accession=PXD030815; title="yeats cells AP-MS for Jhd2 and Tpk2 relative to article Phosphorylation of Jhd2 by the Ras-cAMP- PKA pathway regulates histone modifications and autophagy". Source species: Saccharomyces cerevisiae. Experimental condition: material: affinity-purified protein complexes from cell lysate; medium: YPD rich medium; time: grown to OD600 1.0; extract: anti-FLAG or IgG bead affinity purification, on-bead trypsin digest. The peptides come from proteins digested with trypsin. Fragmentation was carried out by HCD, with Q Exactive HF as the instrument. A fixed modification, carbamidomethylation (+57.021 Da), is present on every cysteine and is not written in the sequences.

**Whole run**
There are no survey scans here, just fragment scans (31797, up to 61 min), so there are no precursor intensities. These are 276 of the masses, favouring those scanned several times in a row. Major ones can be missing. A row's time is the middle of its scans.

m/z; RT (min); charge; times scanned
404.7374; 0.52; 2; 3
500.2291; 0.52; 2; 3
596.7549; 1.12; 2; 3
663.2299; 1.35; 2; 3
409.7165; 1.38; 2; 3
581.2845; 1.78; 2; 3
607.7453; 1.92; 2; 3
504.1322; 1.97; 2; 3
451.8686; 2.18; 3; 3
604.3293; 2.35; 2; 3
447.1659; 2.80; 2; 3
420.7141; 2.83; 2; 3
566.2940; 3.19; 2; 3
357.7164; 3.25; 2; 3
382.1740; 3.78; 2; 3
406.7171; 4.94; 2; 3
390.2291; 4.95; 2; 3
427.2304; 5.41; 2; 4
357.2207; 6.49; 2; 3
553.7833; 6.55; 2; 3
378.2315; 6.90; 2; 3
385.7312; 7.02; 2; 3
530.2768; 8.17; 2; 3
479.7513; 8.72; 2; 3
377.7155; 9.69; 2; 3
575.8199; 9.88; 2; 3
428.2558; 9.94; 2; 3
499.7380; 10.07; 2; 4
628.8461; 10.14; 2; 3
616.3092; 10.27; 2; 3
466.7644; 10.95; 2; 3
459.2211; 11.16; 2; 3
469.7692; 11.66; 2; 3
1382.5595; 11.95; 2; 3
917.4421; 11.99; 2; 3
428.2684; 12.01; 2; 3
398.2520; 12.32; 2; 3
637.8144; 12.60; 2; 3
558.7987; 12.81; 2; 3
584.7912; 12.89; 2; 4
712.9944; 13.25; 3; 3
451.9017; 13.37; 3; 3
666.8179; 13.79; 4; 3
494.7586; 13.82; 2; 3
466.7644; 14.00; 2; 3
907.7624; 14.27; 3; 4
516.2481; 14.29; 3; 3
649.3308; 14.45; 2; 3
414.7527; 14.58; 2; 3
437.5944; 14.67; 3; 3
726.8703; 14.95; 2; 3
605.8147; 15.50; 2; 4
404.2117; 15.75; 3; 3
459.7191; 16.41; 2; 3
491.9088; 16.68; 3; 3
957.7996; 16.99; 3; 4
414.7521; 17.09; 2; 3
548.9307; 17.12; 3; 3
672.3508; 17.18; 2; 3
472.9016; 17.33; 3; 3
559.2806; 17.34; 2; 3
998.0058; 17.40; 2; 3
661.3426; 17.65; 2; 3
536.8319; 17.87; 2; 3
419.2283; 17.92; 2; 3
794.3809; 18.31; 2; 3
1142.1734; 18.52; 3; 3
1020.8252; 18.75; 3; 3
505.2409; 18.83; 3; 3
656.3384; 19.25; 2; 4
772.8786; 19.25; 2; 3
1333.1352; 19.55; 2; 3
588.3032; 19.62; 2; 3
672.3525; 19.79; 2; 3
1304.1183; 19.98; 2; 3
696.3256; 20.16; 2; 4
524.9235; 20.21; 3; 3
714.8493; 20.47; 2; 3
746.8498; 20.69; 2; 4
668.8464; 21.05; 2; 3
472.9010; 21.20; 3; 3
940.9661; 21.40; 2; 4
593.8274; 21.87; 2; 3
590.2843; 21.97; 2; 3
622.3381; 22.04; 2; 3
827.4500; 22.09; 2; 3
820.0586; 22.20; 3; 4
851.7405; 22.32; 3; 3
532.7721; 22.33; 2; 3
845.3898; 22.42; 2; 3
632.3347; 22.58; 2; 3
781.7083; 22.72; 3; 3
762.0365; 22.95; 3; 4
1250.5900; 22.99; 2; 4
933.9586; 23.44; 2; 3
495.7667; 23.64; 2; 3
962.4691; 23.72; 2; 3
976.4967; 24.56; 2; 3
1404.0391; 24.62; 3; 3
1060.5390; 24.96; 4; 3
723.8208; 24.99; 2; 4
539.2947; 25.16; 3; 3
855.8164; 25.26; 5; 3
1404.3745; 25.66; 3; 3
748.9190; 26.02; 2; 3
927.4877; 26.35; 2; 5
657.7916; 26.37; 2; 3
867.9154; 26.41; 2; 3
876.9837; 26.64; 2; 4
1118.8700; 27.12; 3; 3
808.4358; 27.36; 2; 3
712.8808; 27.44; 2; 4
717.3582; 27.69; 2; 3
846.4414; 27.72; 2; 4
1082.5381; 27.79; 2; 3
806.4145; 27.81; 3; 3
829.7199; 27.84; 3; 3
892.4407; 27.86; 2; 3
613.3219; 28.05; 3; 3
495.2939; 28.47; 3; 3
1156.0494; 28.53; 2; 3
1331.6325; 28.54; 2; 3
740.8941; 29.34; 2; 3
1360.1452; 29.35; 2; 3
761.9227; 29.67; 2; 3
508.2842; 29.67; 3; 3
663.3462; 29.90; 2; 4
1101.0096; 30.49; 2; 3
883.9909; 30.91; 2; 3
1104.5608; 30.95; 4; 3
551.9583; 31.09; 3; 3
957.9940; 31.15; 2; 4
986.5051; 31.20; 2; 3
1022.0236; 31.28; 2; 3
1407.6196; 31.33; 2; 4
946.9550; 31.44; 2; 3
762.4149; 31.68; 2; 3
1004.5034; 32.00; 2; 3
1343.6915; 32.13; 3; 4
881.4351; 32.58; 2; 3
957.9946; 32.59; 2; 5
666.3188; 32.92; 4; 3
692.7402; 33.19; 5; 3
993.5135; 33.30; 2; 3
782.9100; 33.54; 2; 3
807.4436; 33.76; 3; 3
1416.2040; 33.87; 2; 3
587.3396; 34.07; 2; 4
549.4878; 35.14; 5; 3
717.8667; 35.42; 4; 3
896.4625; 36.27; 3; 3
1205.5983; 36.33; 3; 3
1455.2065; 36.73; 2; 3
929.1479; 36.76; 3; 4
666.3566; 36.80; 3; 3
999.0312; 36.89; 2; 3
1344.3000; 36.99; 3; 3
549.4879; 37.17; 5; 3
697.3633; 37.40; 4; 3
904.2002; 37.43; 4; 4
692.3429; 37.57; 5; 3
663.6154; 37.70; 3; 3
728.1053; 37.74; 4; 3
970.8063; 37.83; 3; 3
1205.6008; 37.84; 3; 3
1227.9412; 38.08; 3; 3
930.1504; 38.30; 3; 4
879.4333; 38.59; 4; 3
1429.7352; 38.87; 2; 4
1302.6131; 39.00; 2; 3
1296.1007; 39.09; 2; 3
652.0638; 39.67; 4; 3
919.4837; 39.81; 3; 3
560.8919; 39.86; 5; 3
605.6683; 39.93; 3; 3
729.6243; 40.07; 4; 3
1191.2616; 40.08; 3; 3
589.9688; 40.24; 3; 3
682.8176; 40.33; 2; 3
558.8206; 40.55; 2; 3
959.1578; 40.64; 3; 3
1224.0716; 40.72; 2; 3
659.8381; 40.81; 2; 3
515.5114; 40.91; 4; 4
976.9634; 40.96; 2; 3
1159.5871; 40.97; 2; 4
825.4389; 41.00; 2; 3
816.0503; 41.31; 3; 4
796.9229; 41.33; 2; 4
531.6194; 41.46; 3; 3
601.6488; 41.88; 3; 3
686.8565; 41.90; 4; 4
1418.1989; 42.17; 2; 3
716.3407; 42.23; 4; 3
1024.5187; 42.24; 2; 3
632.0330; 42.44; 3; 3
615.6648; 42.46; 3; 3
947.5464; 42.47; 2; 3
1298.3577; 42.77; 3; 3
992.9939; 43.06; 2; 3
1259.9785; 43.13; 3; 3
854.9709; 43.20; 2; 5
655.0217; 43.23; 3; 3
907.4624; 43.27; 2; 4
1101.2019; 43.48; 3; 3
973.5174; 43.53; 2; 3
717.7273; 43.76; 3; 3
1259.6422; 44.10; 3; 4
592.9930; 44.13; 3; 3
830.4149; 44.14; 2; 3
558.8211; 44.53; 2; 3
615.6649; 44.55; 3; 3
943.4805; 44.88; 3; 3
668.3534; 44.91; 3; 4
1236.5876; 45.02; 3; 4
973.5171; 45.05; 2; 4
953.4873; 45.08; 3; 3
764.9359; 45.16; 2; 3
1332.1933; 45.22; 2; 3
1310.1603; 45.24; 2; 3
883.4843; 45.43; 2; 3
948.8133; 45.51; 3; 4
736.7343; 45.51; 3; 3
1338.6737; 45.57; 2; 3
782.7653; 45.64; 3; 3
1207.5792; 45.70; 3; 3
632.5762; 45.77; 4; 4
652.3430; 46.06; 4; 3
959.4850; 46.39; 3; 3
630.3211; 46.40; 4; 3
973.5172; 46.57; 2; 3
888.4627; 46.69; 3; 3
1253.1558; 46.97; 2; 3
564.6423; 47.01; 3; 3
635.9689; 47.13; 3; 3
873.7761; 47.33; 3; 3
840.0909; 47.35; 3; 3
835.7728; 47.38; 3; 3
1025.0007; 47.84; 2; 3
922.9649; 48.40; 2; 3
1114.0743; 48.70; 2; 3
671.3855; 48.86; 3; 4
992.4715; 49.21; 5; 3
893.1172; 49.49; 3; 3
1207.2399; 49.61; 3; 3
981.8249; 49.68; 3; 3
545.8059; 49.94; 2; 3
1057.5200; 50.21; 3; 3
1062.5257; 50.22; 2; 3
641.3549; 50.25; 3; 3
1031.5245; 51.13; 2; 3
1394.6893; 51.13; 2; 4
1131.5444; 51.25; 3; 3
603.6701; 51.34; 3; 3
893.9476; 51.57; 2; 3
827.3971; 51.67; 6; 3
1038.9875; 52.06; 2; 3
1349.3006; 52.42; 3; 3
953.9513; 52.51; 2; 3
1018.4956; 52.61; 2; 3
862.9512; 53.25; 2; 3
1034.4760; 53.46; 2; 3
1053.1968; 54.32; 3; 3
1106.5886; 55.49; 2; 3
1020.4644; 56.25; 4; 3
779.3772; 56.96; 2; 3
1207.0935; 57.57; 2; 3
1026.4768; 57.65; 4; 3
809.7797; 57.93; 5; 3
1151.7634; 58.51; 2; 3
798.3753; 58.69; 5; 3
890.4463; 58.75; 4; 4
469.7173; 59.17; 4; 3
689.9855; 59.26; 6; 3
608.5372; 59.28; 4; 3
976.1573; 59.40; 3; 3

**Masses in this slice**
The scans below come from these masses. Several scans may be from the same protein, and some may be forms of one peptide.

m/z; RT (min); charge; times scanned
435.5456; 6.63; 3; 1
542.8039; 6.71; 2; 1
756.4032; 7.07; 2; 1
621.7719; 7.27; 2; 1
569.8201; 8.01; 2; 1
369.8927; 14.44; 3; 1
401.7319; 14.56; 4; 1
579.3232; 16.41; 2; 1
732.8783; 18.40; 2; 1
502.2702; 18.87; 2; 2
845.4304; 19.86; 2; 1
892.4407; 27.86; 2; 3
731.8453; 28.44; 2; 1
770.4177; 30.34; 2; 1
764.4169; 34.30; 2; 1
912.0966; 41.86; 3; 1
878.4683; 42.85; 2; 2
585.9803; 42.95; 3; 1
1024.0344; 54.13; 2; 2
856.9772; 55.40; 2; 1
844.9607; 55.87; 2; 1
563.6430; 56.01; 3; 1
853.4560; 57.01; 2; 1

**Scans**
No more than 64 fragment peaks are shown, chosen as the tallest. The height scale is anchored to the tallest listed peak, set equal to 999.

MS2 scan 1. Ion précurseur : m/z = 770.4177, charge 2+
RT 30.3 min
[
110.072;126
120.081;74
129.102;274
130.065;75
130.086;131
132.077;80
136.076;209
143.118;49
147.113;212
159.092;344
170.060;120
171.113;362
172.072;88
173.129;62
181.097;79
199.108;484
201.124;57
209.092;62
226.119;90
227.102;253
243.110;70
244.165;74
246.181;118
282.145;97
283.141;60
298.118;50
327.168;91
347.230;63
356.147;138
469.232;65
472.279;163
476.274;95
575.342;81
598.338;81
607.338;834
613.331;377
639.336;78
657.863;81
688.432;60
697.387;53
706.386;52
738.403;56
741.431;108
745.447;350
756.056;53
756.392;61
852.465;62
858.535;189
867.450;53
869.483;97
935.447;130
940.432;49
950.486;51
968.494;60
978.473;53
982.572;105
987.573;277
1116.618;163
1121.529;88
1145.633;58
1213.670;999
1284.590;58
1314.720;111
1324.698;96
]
Hits: {"GAPTPEELGLVETVK": "near certain, 99%"}
From: T-complex protein 1 subunit theta (CCT8, P47079)
Assigned peaks:
mz,ion
147.113,y1
246.181,y2
347.230,y3
476.274,y4
575.342,y5
688.432,y6
745.447,y7
858.535,y8
987.573,y9
1116.618,y10
1213.670,y11
607.338,y11^2
1314.720,y12
657.863,y12^2
706.386,y13^2
226.119,b3
327.168,b4
129.102,y1-H2O
130.086,y1-NH3
598.338,y11-H2O^2
697.387,y13-H2O^2
143.118,int. LG-CO
171.113,int. LG
173.129,int. TV-CO
181.097,int. PT-H2O
199.108,int. PT
201.124,int. TV
209.092,int. PE-H2O
227.102,int. PE
356.147,int. PEE
469.232,int. PEEL
639.336,int. PEELGL

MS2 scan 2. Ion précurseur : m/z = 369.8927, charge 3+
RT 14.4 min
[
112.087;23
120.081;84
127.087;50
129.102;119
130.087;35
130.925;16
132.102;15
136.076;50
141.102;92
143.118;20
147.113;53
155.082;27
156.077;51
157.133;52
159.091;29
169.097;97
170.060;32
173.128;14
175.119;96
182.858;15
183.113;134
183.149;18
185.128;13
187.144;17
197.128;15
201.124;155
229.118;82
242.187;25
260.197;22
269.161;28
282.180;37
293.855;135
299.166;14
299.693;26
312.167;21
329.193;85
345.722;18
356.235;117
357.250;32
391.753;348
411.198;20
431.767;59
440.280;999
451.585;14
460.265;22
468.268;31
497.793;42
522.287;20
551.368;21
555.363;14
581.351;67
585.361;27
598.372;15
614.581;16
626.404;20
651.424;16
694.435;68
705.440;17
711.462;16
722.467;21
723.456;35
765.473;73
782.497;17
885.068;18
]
Hits: {"LDPALLRPGR": "toss-up, 40%", "IDPAILRPGR": "toss-up, 40%", "LDPALIRPGR": "long shot, 15%"}
From: Cell division control protein 48 (CDC48, P25694) (or a close relative)
Assigned peaks (best match):
mz,ion
175.119,y1
329.193,y3
299.693,y5^2
711.462,y6
356.235,y6^2
782.497,y7
391.753,y7^2
440.280,y8^2
293.855,y8^3
497.793,y9^2
229.118,b2
312.167,y3-NH3
468.268,y4-NH3
581.351,y5-NH3
694.435,y6-NH3
765.473,y7-NH3
431.767,y8-NH3^2
201.124,a2
127.087,int. PG-CO
141.102,int. PA-CO
155.082,int. PG
157.133,int. AL-CO
169.097,int. PA
185.128,int. AL
282.180,int. PAL
551.368,int. PALLR
112.087,imm R-NH3

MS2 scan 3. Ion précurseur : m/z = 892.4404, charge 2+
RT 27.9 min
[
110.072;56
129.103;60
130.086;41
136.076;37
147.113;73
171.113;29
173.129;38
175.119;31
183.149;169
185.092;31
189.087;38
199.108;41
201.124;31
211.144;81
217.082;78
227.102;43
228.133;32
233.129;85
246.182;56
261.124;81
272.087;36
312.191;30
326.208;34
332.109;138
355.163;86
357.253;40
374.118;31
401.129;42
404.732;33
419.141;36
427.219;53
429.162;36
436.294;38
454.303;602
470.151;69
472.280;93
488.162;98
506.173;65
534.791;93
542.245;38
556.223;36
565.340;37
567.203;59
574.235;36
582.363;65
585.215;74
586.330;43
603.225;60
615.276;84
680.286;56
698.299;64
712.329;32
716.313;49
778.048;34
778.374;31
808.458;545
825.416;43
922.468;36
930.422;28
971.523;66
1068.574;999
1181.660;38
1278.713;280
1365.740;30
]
Hits: {"TDDSSPIPYPEQPPIK": "near certain, 99%"}
From: Anthranilate synthase component 1 (TRP2, P00899)
Assigned peaks:
mz,ion
147.113,y1
357.253,y3
454.303,y4
582.363,y5
808.458,y7
971.523,y8
1068.574,y9
534.791,y9^2
1181.660,y10
1278.713,y11
1365.740,y12
217.082,b2
332.109,b3
419.141,b4
506.173,b5
603.225,b6
716.313,b7
129.103,y1-H2O
130.086,y1-NH3
436.294,y4-H2O
565.340,y5-NH3
401.129,b4-H2O
488.162,b5-H2O
585.215,b6-H2O
698.299,b7-H2O
189.087,a2
183.149,int. PI-CO
185.092,int. SP
199.108,int. PE-CO
211.144,int. PI
227.102,int. PE
233.129,int. PY-CO
261.124,int. PY
355.163,int. PEQ
615.276,int. PYPEQ
712.329,int. PYPEQP
136.076,imm Y

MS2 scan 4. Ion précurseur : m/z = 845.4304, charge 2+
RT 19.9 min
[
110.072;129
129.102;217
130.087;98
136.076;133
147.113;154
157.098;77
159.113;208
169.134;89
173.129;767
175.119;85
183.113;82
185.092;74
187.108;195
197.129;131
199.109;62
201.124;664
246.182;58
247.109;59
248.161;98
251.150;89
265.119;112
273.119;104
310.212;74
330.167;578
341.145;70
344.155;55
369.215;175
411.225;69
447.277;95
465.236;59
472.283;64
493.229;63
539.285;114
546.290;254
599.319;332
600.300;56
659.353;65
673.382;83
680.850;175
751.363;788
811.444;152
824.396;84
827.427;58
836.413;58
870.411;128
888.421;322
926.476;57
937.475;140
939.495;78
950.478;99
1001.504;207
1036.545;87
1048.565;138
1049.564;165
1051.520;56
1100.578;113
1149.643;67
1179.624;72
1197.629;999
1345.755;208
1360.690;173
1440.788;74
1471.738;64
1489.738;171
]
Hits: {"TVEYPVLHPDQYTK": "near certain, 99%"}
From: Cell division control protein 48 (CDC48, P25694)
Assigned peaks:
mz,ion
147.113,y1
248.161,y2
411.225,y3
539.285,y4
751.363,y6
888.421,y7
1001.504,y8
1100.578,y9
1197.629,y10
599.319,y10^2
1360.690,y11
680.850,y11^2
1489.738,y12
201.124,b2
330.167,b3
493.229,b4
939.495,b8
1036.545,b9
129.102,y1-H2O
130.087,y1-NH3
870.411,y7-H2O
1179.624,y10-H2O
183.113,b2-H2O
173.129,a2
465.236,a4
169.134,int. PV-CO
197.129,int. PV
247.109,int. YT-H2O
251.150,int. LH
265.119,int. YT
310.212,int. PVL
341.145,int. PDQ
659.353,int. PVLHPD
110.072,imm H
136.076,imm Y

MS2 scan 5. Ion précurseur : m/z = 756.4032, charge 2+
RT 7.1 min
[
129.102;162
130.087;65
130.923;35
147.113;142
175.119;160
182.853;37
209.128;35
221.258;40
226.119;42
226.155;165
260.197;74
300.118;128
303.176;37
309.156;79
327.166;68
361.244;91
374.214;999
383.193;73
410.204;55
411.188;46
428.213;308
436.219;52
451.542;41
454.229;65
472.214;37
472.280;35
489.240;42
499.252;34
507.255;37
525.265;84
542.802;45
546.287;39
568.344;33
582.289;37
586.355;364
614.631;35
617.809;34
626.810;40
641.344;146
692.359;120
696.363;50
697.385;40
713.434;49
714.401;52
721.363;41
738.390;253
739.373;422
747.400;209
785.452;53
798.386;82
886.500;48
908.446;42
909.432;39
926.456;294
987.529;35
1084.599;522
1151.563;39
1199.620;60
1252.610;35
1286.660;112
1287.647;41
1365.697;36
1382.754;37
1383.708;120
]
Hits: {"KPSDPTTAQPQTLK": "near certain, 99%"}
From: Isocitrate dehydrogenase [NADP], mitochondrial (IDP1, P21954)
Assigned peaks:
mz,ion
147.113,y1
260.197,y2
361.244,y3
586.355,y5
785.452,y7
886.500,y8
1084.599,y10
542.802,y10^2
1199.620,y11
1286.660,y12
1383.708,y13
692.359,y13^2
226.155,b2
428.213,b4
525.265,b5
926.456,b9
1151.563,b11
1252.610,b12
626.810,b12^2
1365.697,b13
129.102,y1-H2O
130.087,y1-NH3
472.280,y4-NH3
568.344,y5-H2O
697.385,y6-NH3
209.128,b2-NH3
410.204,b4-H2O
411.188,b4-NH3
507.255,b5-H2O
908.446,b9-H2O
909.432,b9-NH3
617.809,b12-H2O^2
747.400,precursor-H2O^2
226.119,int. QP
300.118,int. PSD
309.156,int. PQT-H2O
327.166,int. PQT
499.252,int. PTTAQ

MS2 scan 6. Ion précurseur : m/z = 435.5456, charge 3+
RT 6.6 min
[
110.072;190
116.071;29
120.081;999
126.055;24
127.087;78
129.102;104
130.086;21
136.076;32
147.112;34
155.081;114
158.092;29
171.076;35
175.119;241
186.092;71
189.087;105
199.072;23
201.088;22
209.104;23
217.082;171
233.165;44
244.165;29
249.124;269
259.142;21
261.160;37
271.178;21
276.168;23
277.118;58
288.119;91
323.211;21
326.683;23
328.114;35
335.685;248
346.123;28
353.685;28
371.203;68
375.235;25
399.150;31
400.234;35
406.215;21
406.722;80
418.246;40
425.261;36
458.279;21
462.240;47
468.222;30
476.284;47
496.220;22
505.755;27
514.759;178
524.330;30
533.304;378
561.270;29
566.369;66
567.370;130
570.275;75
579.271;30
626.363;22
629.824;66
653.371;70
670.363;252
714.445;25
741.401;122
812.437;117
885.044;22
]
Hits: {"FESEAAHGTVTR": "near certain, 99%"}
From: Isocitrate dehydrogenase [NADP], mitochondrial (IDP1, P21954) (or a close relative)
Assigned peaks:
mz,ion
175.119,y1
276.168,y2
375.235,y3
476.284,y4
533.304,y5
670.363,y6
335.685,y6^2
741.401,y7
371.203,y7^2
812.437,y8
406.722,y8^2
514.759,y10^2
277.118,b2
158.092,y1-NH3
259.142,y2-NH3
326.683,y6-H2O^2
462.240,y9-H2O^2
505.755,y10-H2O^2
570.275,y11-H2O^2
249.124,a2
189.087,int. ES-CO
199.072,int. ES-H2O
201.088,int. EA
209.104,int. AH
217.082,int. ES
288.119,int. SEA
328.114,int. ESE-H2O
346.123,int. ESE
110.072,imm H
120.081,imm F

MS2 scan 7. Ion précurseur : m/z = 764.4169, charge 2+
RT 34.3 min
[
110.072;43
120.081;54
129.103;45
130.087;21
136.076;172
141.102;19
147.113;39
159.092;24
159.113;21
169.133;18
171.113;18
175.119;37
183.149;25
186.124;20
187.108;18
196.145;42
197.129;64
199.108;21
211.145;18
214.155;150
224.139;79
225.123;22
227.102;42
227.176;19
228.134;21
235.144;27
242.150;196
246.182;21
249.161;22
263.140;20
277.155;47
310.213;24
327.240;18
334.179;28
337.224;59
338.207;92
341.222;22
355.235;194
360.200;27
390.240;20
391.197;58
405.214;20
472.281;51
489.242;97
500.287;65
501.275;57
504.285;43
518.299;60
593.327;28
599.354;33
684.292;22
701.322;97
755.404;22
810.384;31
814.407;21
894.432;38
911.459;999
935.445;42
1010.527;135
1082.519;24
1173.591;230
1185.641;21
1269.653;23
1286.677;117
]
Hits: {"QLIYVPLPDENAR": "very likely, 90%"}
From: Cell division control protein 48 (CDC48, P25694)
Assigned peaks:
mz,ion
175.119,y1
360.200,y3
489.242,y4
701.322,y6
814.407,y7
911.459,y8
1010.527,y9
1173.591,y10
1286.677,y11
242.150,b2
355.235,b3
518.299,b4
684.292,y6-NH3
894.432,y8-NH3
1269.653,y11-NH3
224.139,b2-H2O
225.123,b2-NH3
337.224,b3-H2O
338.207,b3-NH3
500.287,b4-H2O
501.275,b4-NH3
599.354,b5-H2O
214.155,a2
327.240,a3
755.404,precursor-H2O^2
169.133,int. VP-CO
183.149,int. PL-CO
197.129,int. VP
211.145,int. PL
227.176,int. LI
235.144,int. YV-CO
249.161,int. IY-CO
263.140,int. YV
277.155,int. IY
310.213,int. VPL
390.240,int. LIY
136.076,imm Y

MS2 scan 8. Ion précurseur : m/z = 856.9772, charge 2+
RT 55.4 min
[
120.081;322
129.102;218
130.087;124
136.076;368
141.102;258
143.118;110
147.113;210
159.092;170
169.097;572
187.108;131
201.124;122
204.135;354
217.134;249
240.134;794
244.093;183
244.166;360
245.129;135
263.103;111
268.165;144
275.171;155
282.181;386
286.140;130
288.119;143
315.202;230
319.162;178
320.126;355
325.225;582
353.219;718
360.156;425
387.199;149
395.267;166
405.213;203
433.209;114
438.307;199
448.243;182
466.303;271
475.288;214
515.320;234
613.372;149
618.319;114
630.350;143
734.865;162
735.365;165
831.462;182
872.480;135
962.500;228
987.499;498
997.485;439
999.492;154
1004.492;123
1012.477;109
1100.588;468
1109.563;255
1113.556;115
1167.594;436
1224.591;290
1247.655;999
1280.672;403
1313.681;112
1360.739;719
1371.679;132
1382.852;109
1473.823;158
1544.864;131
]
Hits: {"APAIIFIDEIDSIAPK": "near certain, 99%"}
From: Cell division control protein 48 (CDC48, P25694)
Assigned peaks:
mz,ion
147.113,y1
244.166,y2
315.202,y3
515.320,y5
630.350,y6
872.480,y8
987.499,y9
1100.588,y10
1247.655,y11
1360.739,y12
1473.823,y13
1544.864,y14
169.097,b2
240.134,b3
353.219,b4
466.303,b5
613.372,b6
129.102,y1-H2O
130.087,y1-NH3
141.102,a2
325.225,a4
438.307,a5
201.124,int. SI
282.181,int. PAI
395.267,int. PAII
120.081,imm F

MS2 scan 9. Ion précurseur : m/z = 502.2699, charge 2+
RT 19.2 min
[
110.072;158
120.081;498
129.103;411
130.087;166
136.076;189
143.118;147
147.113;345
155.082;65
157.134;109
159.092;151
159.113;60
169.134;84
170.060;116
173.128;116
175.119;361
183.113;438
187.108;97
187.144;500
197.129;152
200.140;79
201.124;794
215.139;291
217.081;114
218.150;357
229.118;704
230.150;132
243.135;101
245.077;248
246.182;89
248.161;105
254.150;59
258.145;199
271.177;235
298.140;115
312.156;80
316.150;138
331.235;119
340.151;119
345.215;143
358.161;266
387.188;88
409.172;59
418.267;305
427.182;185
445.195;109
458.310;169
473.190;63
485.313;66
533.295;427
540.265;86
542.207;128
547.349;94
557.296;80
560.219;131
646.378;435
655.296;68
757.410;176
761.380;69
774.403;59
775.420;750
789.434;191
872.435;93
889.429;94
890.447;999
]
Hits: {"LDELDSIAK": "near certain, 99%"}
From: Cell division control protein 48 (CDC48, P25694)
Assigned peaks:
mz,ion
147.113,y1
218.150,y2
331.235,y3
418.267,y4
533.295,y5
646.378,y6
775.420,y7
890.447,y8
229.118,b2
358.161,b3
129.103,y1-H2O
130.087,y1-NH3
200.140,y2-H2O
258.145,y5-H2O^2
757.410,y7-H2O
872.435,y8-H2O
340.151,b3-H2O
655.296,b6-H2O
201.124,a2
215.139,int. EL-CO
217.081,int. DE-CO
243.135,int. EL
245.077,int. DE
298.140,int. LDS-H2O
316.150,int. LDS
387.188,int. DSIA
445.195,int. ELDS
473.190,int. DELD

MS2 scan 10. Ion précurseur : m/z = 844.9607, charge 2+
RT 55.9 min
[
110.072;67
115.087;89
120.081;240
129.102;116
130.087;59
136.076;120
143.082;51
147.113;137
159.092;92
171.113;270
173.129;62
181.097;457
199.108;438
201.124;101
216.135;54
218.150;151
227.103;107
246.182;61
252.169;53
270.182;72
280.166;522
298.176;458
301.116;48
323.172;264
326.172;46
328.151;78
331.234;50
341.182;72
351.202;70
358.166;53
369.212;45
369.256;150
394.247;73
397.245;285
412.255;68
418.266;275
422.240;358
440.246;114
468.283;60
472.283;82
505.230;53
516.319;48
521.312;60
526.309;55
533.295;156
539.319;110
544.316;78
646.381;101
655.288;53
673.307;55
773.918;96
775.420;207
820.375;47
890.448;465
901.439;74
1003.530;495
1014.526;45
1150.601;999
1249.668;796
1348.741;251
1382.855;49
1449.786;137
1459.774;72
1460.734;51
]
Compared with scan 9, this peptide measures about 685.38 Da heavier. The peaks in common include that scan's y1, y2, y3, y4, y5, y6, y7 and y8.
Hits: {"AAPTVVFLDELDSIAK": "near certain, 99%"}
From: Cell division control protein 48 (CDC48, P25694)
Assigned peaks:
mz,ion
147.113,y1
218.150,y2
331.234,y3
418.266,y4
533.295,y5
646.381,y6
775.420,y7
890.448,y8
1003.530,y9
1150.601,y10
1249.668,y11
1348.741,y12
1449.786,y13
773.918,y14^2
143.082,b2
341.182,b4
440.246,b5
539.319,b6
129.102,y1-H2O
130.087,y1-NH3
201.124,y2-NH3
323.172,b4-H2O
422.240,b5-H2O
521.312,b6-H2O
115.087,a2
412.255,a5
171.113,int. PT-CO
181.097,int. PT-H2O
199.108,int. PT
280.166,int. PTV-H2O
298.176,int. PTV
369.212,int. APTV
397.245,int. PTVV
505.230,int. FLDE
544.316,int. PTVVF
120.081,imm F

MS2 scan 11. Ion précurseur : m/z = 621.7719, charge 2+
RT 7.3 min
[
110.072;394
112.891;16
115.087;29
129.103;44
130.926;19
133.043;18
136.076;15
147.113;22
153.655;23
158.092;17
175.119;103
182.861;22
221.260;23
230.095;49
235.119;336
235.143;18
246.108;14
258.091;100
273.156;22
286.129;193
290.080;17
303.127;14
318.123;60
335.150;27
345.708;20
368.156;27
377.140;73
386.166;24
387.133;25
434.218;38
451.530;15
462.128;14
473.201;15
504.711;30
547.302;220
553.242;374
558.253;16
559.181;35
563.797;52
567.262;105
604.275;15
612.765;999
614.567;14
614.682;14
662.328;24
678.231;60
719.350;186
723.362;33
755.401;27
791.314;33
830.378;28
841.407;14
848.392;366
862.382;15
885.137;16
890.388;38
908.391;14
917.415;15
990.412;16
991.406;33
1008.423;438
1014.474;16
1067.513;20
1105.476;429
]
Hits: {"HPCEGDIVCR": "near certain, 99%"}
From: H/ACA ribonucleoprotein complex subunit GAR1 (GAR1, P28007)
Assigned peaks:
mz,ion
175.119,y1
335.150,y2
434.218,y3
547.302,y4
662.328,y5
719.350,y6
848.392,y7
1008.423,y8
504.711,y8^2
1105.476,y9
553.242,y9^2
235.119,b2
908.391,b8
158.092,y1-NH3
318.123,y2-NH3
830.378,y7-H2O
990.412,y8-H2O
377.140,b3-H2O
678.231,b6-H2O
791.314,b7-H2O
890.388,b8-H2O
612.765,precursor-H2O^2
230.095,int. PC-CO
258.091,int. PC
290.080,int. CE
387.133,int. PCE
462.128,int. CEGD
559.181,int. PCEGD
110.072,imm H
133.043,imm C(cam)

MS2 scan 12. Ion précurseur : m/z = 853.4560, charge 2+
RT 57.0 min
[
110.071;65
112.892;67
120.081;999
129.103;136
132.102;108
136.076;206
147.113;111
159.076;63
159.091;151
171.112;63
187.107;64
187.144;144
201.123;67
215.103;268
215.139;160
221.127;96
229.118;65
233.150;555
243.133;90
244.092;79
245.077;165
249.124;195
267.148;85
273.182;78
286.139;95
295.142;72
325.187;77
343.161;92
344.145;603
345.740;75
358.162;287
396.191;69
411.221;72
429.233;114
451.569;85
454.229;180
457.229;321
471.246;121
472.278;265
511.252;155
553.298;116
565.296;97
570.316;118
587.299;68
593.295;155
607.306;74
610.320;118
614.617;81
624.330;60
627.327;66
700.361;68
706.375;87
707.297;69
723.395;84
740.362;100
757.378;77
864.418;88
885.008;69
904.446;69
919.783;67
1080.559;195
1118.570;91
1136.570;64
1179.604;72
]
Hits: {"VDEILGPLNEVFFTI": "near certain, 99%"}
From: H/ACA ribonucleoprotein complex subunit GAR1 (GAR1, P28007)
Assigned peaks:
mz,ion
132.102,y1
233.150,y2
215.103,b2
344.145,b3
457.229,b4
570.316,b5
1080.559,b10
215.139,y2-H2O
706.375,b7-H2O
187.107,a2
429.233,a4
171.112,int. LG
201.123,int. EV-CO
221.127,int. FT-CO
229.118,int. EV
243.133,int. EI
244.092,int. NE
245.077,int. DE
249.124,int. FT
267.148,int. FF-CO
295.142,int. FF
325.187,int. PLN
343.161,int. NEV
358.162,int. DEI
396.191,int. FFT
454.229,int. PLNE
471.246,int. DEIL
553.298,int. PLNEV
120.081,imm F

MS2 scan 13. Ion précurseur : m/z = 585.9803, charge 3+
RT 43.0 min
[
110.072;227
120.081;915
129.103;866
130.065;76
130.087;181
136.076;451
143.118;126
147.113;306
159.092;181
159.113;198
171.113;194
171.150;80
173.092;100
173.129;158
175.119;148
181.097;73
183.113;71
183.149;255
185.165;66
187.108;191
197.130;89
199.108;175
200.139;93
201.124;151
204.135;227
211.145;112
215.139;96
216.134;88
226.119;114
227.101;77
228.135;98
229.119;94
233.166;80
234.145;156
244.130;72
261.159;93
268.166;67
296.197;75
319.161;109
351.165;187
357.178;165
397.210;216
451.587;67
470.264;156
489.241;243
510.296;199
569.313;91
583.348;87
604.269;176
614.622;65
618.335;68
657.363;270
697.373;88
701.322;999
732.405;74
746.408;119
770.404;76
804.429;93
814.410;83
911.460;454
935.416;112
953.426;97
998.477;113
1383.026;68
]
Relative to scan 7, the neutral mass is about 228.10 Da heavier. Recurring here: that scan's y1, y4, y6, y7 and y8. Moved by the same mass: scan 7's b3 to 583.348 (b5 here), b4 to 746.408 (b6 here).
Hits: {"LDQLIYVPLPDENAR": "near certain, 99%"}
From: Cell division control protein 48 (CDC48, P25694)
Assigned peaks:
mz,ion
175.119,y1
489.241,y4
604.269,y5
701.322,y6
351.165,y6^2
814.410,y7
911.460,y8
229.119,b2
357.178,b3
470.264,b4
583.348,b5
746.408,b6
201.124,a2
136.076,imm Y

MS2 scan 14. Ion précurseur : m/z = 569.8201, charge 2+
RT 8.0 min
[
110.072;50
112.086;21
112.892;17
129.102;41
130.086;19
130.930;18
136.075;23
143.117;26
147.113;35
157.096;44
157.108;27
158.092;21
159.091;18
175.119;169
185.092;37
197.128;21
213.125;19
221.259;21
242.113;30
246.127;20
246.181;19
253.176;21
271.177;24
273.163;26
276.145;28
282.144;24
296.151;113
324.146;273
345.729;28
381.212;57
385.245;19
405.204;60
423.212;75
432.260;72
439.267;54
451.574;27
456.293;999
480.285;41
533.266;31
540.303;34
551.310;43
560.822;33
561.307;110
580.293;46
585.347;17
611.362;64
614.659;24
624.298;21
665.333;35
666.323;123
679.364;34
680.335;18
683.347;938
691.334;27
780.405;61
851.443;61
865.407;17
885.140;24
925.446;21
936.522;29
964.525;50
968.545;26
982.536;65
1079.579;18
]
Hits: {"RPNSIDPALR": "near certain, 99%"}
From: Cell division control protein 48 (CDC48, P25694)
Assigned peaks:
mz,ion
175.119,y1
456.293,y4
982.536,y9
683.347,b6
780.405,b7
851.443,b8
964.525,b9
157.108,y1-H2O
158.092,y1-NH3
271.177,y2-NH3
439.267,y4-NH3
665.333,b6-H2O
666.323,b6-NH3
560.822,precursor-H2O^2
561.307,precursor-NH3^2
624.298,int. PNSIDP
112.086,imm R-NH3

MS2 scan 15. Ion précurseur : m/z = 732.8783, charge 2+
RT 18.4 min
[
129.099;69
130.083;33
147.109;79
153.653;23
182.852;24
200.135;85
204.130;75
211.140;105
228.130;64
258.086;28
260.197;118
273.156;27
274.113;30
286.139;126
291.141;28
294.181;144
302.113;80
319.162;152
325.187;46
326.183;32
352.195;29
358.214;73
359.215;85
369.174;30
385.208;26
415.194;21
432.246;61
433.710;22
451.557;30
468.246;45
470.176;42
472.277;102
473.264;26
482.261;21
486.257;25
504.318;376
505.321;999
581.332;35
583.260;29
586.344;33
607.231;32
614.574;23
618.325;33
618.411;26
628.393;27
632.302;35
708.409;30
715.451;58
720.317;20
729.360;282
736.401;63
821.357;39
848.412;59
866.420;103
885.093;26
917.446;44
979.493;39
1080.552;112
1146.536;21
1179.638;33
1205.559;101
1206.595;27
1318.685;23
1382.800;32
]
Hits: {"GDLVTIHPCPDIK": "near certain, 99%"}
From: Cell division control protein 48 (CDC48, P25694)
Assigned peaks:
mz,ion
260.197,y2
472.277,y4
632.302,y5
729.360,y6
866.420,y7
433.710,y7^2
979.493,y8
1080.552,y9
286.139,b3
385.208,b4
486.257,b5
736.401,b7
1205.559,b11
848.412,y7-H2O
468.246,b5-H2O
581.332,b6-H2O
708.409,a7
352.195,int. TIH

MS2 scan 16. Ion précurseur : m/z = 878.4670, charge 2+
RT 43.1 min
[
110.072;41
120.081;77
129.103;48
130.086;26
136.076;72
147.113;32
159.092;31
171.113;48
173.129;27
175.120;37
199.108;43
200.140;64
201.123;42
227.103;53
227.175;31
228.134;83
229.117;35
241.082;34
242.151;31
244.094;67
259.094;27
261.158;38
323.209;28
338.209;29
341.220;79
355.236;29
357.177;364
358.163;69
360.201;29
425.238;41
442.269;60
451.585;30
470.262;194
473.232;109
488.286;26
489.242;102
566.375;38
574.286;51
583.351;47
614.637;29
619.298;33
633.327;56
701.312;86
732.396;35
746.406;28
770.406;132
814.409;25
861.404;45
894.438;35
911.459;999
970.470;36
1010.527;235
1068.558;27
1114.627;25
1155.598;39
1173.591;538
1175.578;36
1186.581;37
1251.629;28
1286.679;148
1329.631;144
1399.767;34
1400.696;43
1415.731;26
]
The same neutral mass as scan 13, in a different charge state and at about the same time. Shared peaks include that scan's b4, b5, b6, y1, y4, y6, y7 and y8.
Hits: {"LDQLIYVPLPDENAR": "near certain, 99%"}
From: Cell division control protein 48 (CDC48, P25694)
Assigned peaks:
mz,ion
175.120,y1
360.201,y3
489.242,y4
701.312,y6
814.409,y7
911.459,y8
1010.527,y9
1173.591,y10
1286.679,y11
1399.767,y12
229.117,b2
357.177,b3
470.262,b4
583.351,b5
746.406,b6
894.438,y8-NH3
201.123,a2
442.269,a4
227.175,int. LI
242.151,int. QL
244.094,int. DQ
355.236,int. QLI
136.076,imm Y

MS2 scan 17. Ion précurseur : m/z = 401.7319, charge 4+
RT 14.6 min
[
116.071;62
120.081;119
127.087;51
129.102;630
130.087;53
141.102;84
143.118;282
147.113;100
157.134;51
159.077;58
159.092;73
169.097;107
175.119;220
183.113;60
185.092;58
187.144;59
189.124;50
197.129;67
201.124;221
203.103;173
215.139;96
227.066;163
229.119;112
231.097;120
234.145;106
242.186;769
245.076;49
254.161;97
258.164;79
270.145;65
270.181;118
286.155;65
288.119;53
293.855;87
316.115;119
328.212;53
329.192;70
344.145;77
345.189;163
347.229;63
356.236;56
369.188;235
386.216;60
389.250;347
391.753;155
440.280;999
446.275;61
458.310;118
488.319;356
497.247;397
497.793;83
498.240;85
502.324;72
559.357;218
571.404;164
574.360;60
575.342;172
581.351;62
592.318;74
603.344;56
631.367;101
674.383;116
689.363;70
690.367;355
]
Hits: {"RPDQIDPAILRPGR": "near certain, 99%"}
From: Cell division control protein 48 (CDC48, P25694)
Assigned peaks:
mz,ion
175.119,y1
329.192,y3
356.236,y6^2
391.753,y7^2
440.280,y8^2
293.855,y8^3
497.793,y9^2
254.161,b2
369.188,b3
497.247,b4
581.351,y5-NH3
592.318,b5-H2O

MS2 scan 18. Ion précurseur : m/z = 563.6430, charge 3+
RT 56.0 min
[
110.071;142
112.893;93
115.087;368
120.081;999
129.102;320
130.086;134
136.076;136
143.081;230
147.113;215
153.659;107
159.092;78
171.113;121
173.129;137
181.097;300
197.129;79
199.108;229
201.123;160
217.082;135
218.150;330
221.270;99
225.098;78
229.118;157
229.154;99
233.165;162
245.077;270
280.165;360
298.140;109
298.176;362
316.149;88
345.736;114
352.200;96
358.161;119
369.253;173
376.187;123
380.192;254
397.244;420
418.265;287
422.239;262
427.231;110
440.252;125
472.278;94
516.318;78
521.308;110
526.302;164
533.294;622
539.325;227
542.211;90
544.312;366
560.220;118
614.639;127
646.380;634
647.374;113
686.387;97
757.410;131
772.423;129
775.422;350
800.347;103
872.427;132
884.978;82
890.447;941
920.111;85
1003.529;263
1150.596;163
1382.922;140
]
The same neutral mass as scan 10, in a different charge state and at about the same time. The peaks in common include scan 10's y2, y4, y5, y6, y7, y8, y9 and y10.
Hits: {"AAPTVVFLDELDSIAK": "near certain, 99%"}
From: Cell division control protein 48 (CDC48, P25694)
Assigned peaks:
mz,ion
147.113,y1
218.150,y2
418.265,y4
533.294,y5
646.380,y6
775.422,y7
890.447,y8
1003.529,y9
1150.596,y10
143.081,b2
440.252,b5
539.325,b6
686.387,b7
129.102,y1-H2O
130.086,y1-NH3
201.123,y2-NH3
757.410,y7-H2O
872.427,y8-H2O
422.239,b5-H2O
521.308,b6-H2O
115.087,a2
171.113,int. PT-CO
181.097,int. PT-H2O
199.108,int. PT
217.082,int. DE-CO
229.118,int. LD
245.077,int. DE
280.165,int. PTV-H2O
298.140,int. LDS-H2O
298.176,int. PTV
316.149,int. LDS
358.161,int. LDE
376.187,int. FLD
397.244,int. PTVV
544.312,int. PTVVF
120.081,imm F

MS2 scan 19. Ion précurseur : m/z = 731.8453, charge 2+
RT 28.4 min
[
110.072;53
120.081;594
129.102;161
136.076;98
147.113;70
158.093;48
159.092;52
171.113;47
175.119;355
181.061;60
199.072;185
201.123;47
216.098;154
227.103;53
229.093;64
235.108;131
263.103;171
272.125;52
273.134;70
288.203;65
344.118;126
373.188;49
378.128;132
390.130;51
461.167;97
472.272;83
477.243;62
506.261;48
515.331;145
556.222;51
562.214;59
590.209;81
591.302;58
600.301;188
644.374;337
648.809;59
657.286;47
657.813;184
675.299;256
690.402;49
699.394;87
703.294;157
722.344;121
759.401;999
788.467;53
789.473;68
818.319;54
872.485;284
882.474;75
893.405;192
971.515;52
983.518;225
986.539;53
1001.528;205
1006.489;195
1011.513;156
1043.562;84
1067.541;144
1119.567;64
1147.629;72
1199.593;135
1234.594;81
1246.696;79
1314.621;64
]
Hits: {"NNDIISEEEIMR": "likely, 80%", "another sequence or form": "long shot, 20%"}
From: Eukaryotic translation initiation factor 5 (TIF5, P38431), if the peptide is right
Assigned peaks:
mz,ion
175.119,y1
893.405,y7
1006.489,y8
1119.567,y9
1234.594,y10
229.093,b2
344.118,b3
158.093,y1-NH3

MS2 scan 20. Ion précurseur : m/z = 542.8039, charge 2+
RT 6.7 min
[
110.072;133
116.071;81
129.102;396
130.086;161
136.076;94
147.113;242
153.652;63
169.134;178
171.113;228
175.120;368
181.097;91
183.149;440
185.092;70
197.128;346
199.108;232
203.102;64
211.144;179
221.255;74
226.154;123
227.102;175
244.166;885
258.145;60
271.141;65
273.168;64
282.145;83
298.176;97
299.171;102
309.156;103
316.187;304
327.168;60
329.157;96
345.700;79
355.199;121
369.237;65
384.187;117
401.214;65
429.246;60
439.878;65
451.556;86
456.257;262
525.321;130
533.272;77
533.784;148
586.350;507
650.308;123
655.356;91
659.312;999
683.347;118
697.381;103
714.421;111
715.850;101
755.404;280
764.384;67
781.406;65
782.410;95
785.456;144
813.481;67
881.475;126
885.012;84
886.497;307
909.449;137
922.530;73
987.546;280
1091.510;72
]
Relative to scan 5, this peptide measures about 427.20 Da lighter. The peaks in common include scan 5's y1, y5, y7 and y8.
Hits: {"PTTAQPQTLK": "near certain, 99%"}
From: Isocitrate dehydrogenase [NADP], mitochondrial (IDP1, P21954)
Assigned peaks:
mz,ion
147.113,y1
586.350,y5
714.421,y6
785.456,y7
886.497,y8
987.546,y9
199.108,b2
129.102,y1-H2O
130.086,y1-NH3
697.381,y6-NH3
181.097,b2-H2O
282.145,b3-H2O
171.113,a2
309.156,int. PQT-H2O
327.168,int. PQT

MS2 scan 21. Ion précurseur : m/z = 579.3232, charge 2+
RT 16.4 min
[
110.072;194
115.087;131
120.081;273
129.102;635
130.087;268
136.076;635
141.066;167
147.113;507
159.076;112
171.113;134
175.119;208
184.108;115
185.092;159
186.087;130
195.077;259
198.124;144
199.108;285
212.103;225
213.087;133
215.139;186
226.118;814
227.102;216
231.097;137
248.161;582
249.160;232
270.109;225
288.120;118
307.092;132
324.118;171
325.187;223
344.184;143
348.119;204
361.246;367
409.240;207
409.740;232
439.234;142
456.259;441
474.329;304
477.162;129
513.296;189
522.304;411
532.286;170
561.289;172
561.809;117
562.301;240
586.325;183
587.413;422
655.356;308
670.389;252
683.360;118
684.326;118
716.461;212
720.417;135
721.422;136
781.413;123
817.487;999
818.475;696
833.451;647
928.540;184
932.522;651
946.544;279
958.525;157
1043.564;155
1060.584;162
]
Hits: {"NPETEIIITK": "near certain, 99%"}
From: Eukaryotic translation initiation factor 5 (TIF5, P38431)
Assigned peaks:
mz,ion
147.113,y1
248.161,y2
361.246,y3
474.329,y4
587.413,y5
716.461,y6
946.544,y8
522.304,y9^2
212.103,b2
684.326,b6
129.102,y1-H2O
130.087,y1-NH3
928.540,y8-H2O
513.296,y9-H2O^2
195.077,b2-NH3
324.118,b3-NH3
184.108,a2
344.184,int. TEI
683.360,int. PETEII

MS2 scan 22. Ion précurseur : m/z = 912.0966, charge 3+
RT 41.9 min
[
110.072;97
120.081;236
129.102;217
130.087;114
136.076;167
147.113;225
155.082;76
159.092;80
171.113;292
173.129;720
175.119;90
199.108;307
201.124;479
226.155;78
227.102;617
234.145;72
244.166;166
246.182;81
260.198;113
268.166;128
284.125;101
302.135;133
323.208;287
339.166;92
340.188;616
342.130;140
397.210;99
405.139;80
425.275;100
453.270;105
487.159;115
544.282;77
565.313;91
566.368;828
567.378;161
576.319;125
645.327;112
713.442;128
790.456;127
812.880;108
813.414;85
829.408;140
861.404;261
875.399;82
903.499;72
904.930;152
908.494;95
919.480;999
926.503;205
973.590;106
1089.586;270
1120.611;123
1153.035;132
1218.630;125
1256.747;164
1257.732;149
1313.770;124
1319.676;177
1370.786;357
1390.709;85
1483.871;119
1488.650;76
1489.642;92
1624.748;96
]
Hits: unidentified

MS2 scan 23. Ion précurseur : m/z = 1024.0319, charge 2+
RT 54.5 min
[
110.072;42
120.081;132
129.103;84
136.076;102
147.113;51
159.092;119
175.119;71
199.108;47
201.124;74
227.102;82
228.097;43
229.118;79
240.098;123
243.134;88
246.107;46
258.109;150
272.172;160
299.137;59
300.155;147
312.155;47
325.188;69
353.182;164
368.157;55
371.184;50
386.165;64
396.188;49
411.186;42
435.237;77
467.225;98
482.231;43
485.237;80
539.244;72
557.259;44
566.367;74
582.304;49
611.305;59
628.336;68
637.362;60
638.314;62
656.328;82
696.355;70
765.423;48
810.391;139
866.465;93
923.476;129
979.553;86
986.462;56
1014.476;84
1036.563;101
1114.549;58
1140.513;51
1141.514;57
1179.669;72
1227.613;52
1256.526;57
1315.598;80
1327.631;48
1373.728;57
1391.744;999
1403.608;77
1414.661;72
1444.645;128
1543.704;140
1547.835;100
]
Hits: {"EQLEGVPDSILTQFETIK": "near certain, 99%"}
From: Saccharolysin (PRD1, P25375)
Assigned peaks:
mz,ion
147.113,y1
637.362,y5
765.423,y6
866.465,y7
979.553,y8
1179.669,y10
1391.744,y12
1547.835,y14
258.109,b2
557.259,b5
656.328,b6
129.103,y1-H2O
1373.728,y12-H2O
240.098,b2-H2O
353.182,b3-H2O
482.231,b4-H2O
539.244,b5-H2O
638.314,b6-H2O
628.336,a6
201.124,int. SI
243.134,int. LE
300.155,int. LEG
312.155,int. VPD
120.081,imm F

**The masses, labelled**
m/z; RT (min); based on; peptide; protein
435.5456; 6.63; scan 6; FESEAAHGTVTR; IDP1 (or a close relative)
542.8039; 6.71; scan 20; PTTAQPQTLK; IDP1
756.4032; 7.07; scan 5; KPSDPTTAQPQTLK; IDP1
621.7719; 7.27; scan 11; HPCEGDIVCR; GAR1
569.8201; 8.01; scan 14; RPNSIDPALR; CDC48
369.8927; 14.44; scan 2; LDPALLRPGR (I or L uncertain); CDC48 (or a close relative)
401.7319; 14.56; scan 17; RPDQIDPAILRPGR; CDC48
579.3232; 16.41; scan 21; NPETEIIITK; TIF5
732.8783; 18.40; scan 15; GDLVTIHPCPDIK; CDC48
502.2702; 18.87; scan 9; LDELDSIAK; CDC48
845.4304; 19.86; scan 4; TVEYPVLHPDQYTK; CDC48
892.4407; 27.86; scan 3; TDDSSPIPYPEQPPIK; TRP2
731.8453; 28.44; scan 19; NNDIISEEEIMR (uncertain); TIF5, if the peptide is right
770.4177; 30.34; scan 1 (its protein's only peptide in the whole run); GAPTPEELGLVETVK; CCT8 (rests on one peptide)
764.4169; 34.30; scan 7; QLIYVPLPDENAR; CDC48
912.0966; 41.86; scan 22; unlabelled; -
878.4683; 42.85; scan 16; LDQLIYVPLPDENAR; CDC48
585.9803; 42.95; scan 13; LDQLIYVPLPDENAR; CDC48
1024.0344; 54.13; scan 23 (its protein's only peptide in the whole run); EQLEGVPDSILTQFETIK; PRD1 (rests on one peptide)
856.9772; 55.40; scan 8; APAIIFIDEIDSIAPK; CDC48
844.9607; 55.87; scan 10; AAPTVVFLDELDSIAK; CDC48
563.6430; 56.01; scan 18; AAPTVVFLDELDSIAK; CDC48
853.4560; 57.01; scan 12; VDEILGPLNEVFFTI; GAR1

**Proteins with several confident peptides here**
- Scans 2, 4, 7, 8, 9, 10, 13, 14, 15, 16, 17 and 18: 10 peptides of Cell division control protein 48 (CDC48, P25694). These scans cover residues 107-119, 307-322, 359-368, 502-515, 579-594 and 635-663 of its 835 residues. 1 of the peptides could also come from a close relative.
- Scans 5, 6 and 20: 3 peptides of Isocitrate dehydrogenase [NADP], mitochondrial (IDP1, P21954). These scans cover residues 173-186 and 320-331 of its 428 residues. 1 of the peptides could also come from a close relative.
- Scans 11 and 12: 2 peptides of H/ACA ribonucleoprotein complex subunit GAR1 (GAR1, P28007). These scans cover residues 45-54 and 78-92 of its 205 residues.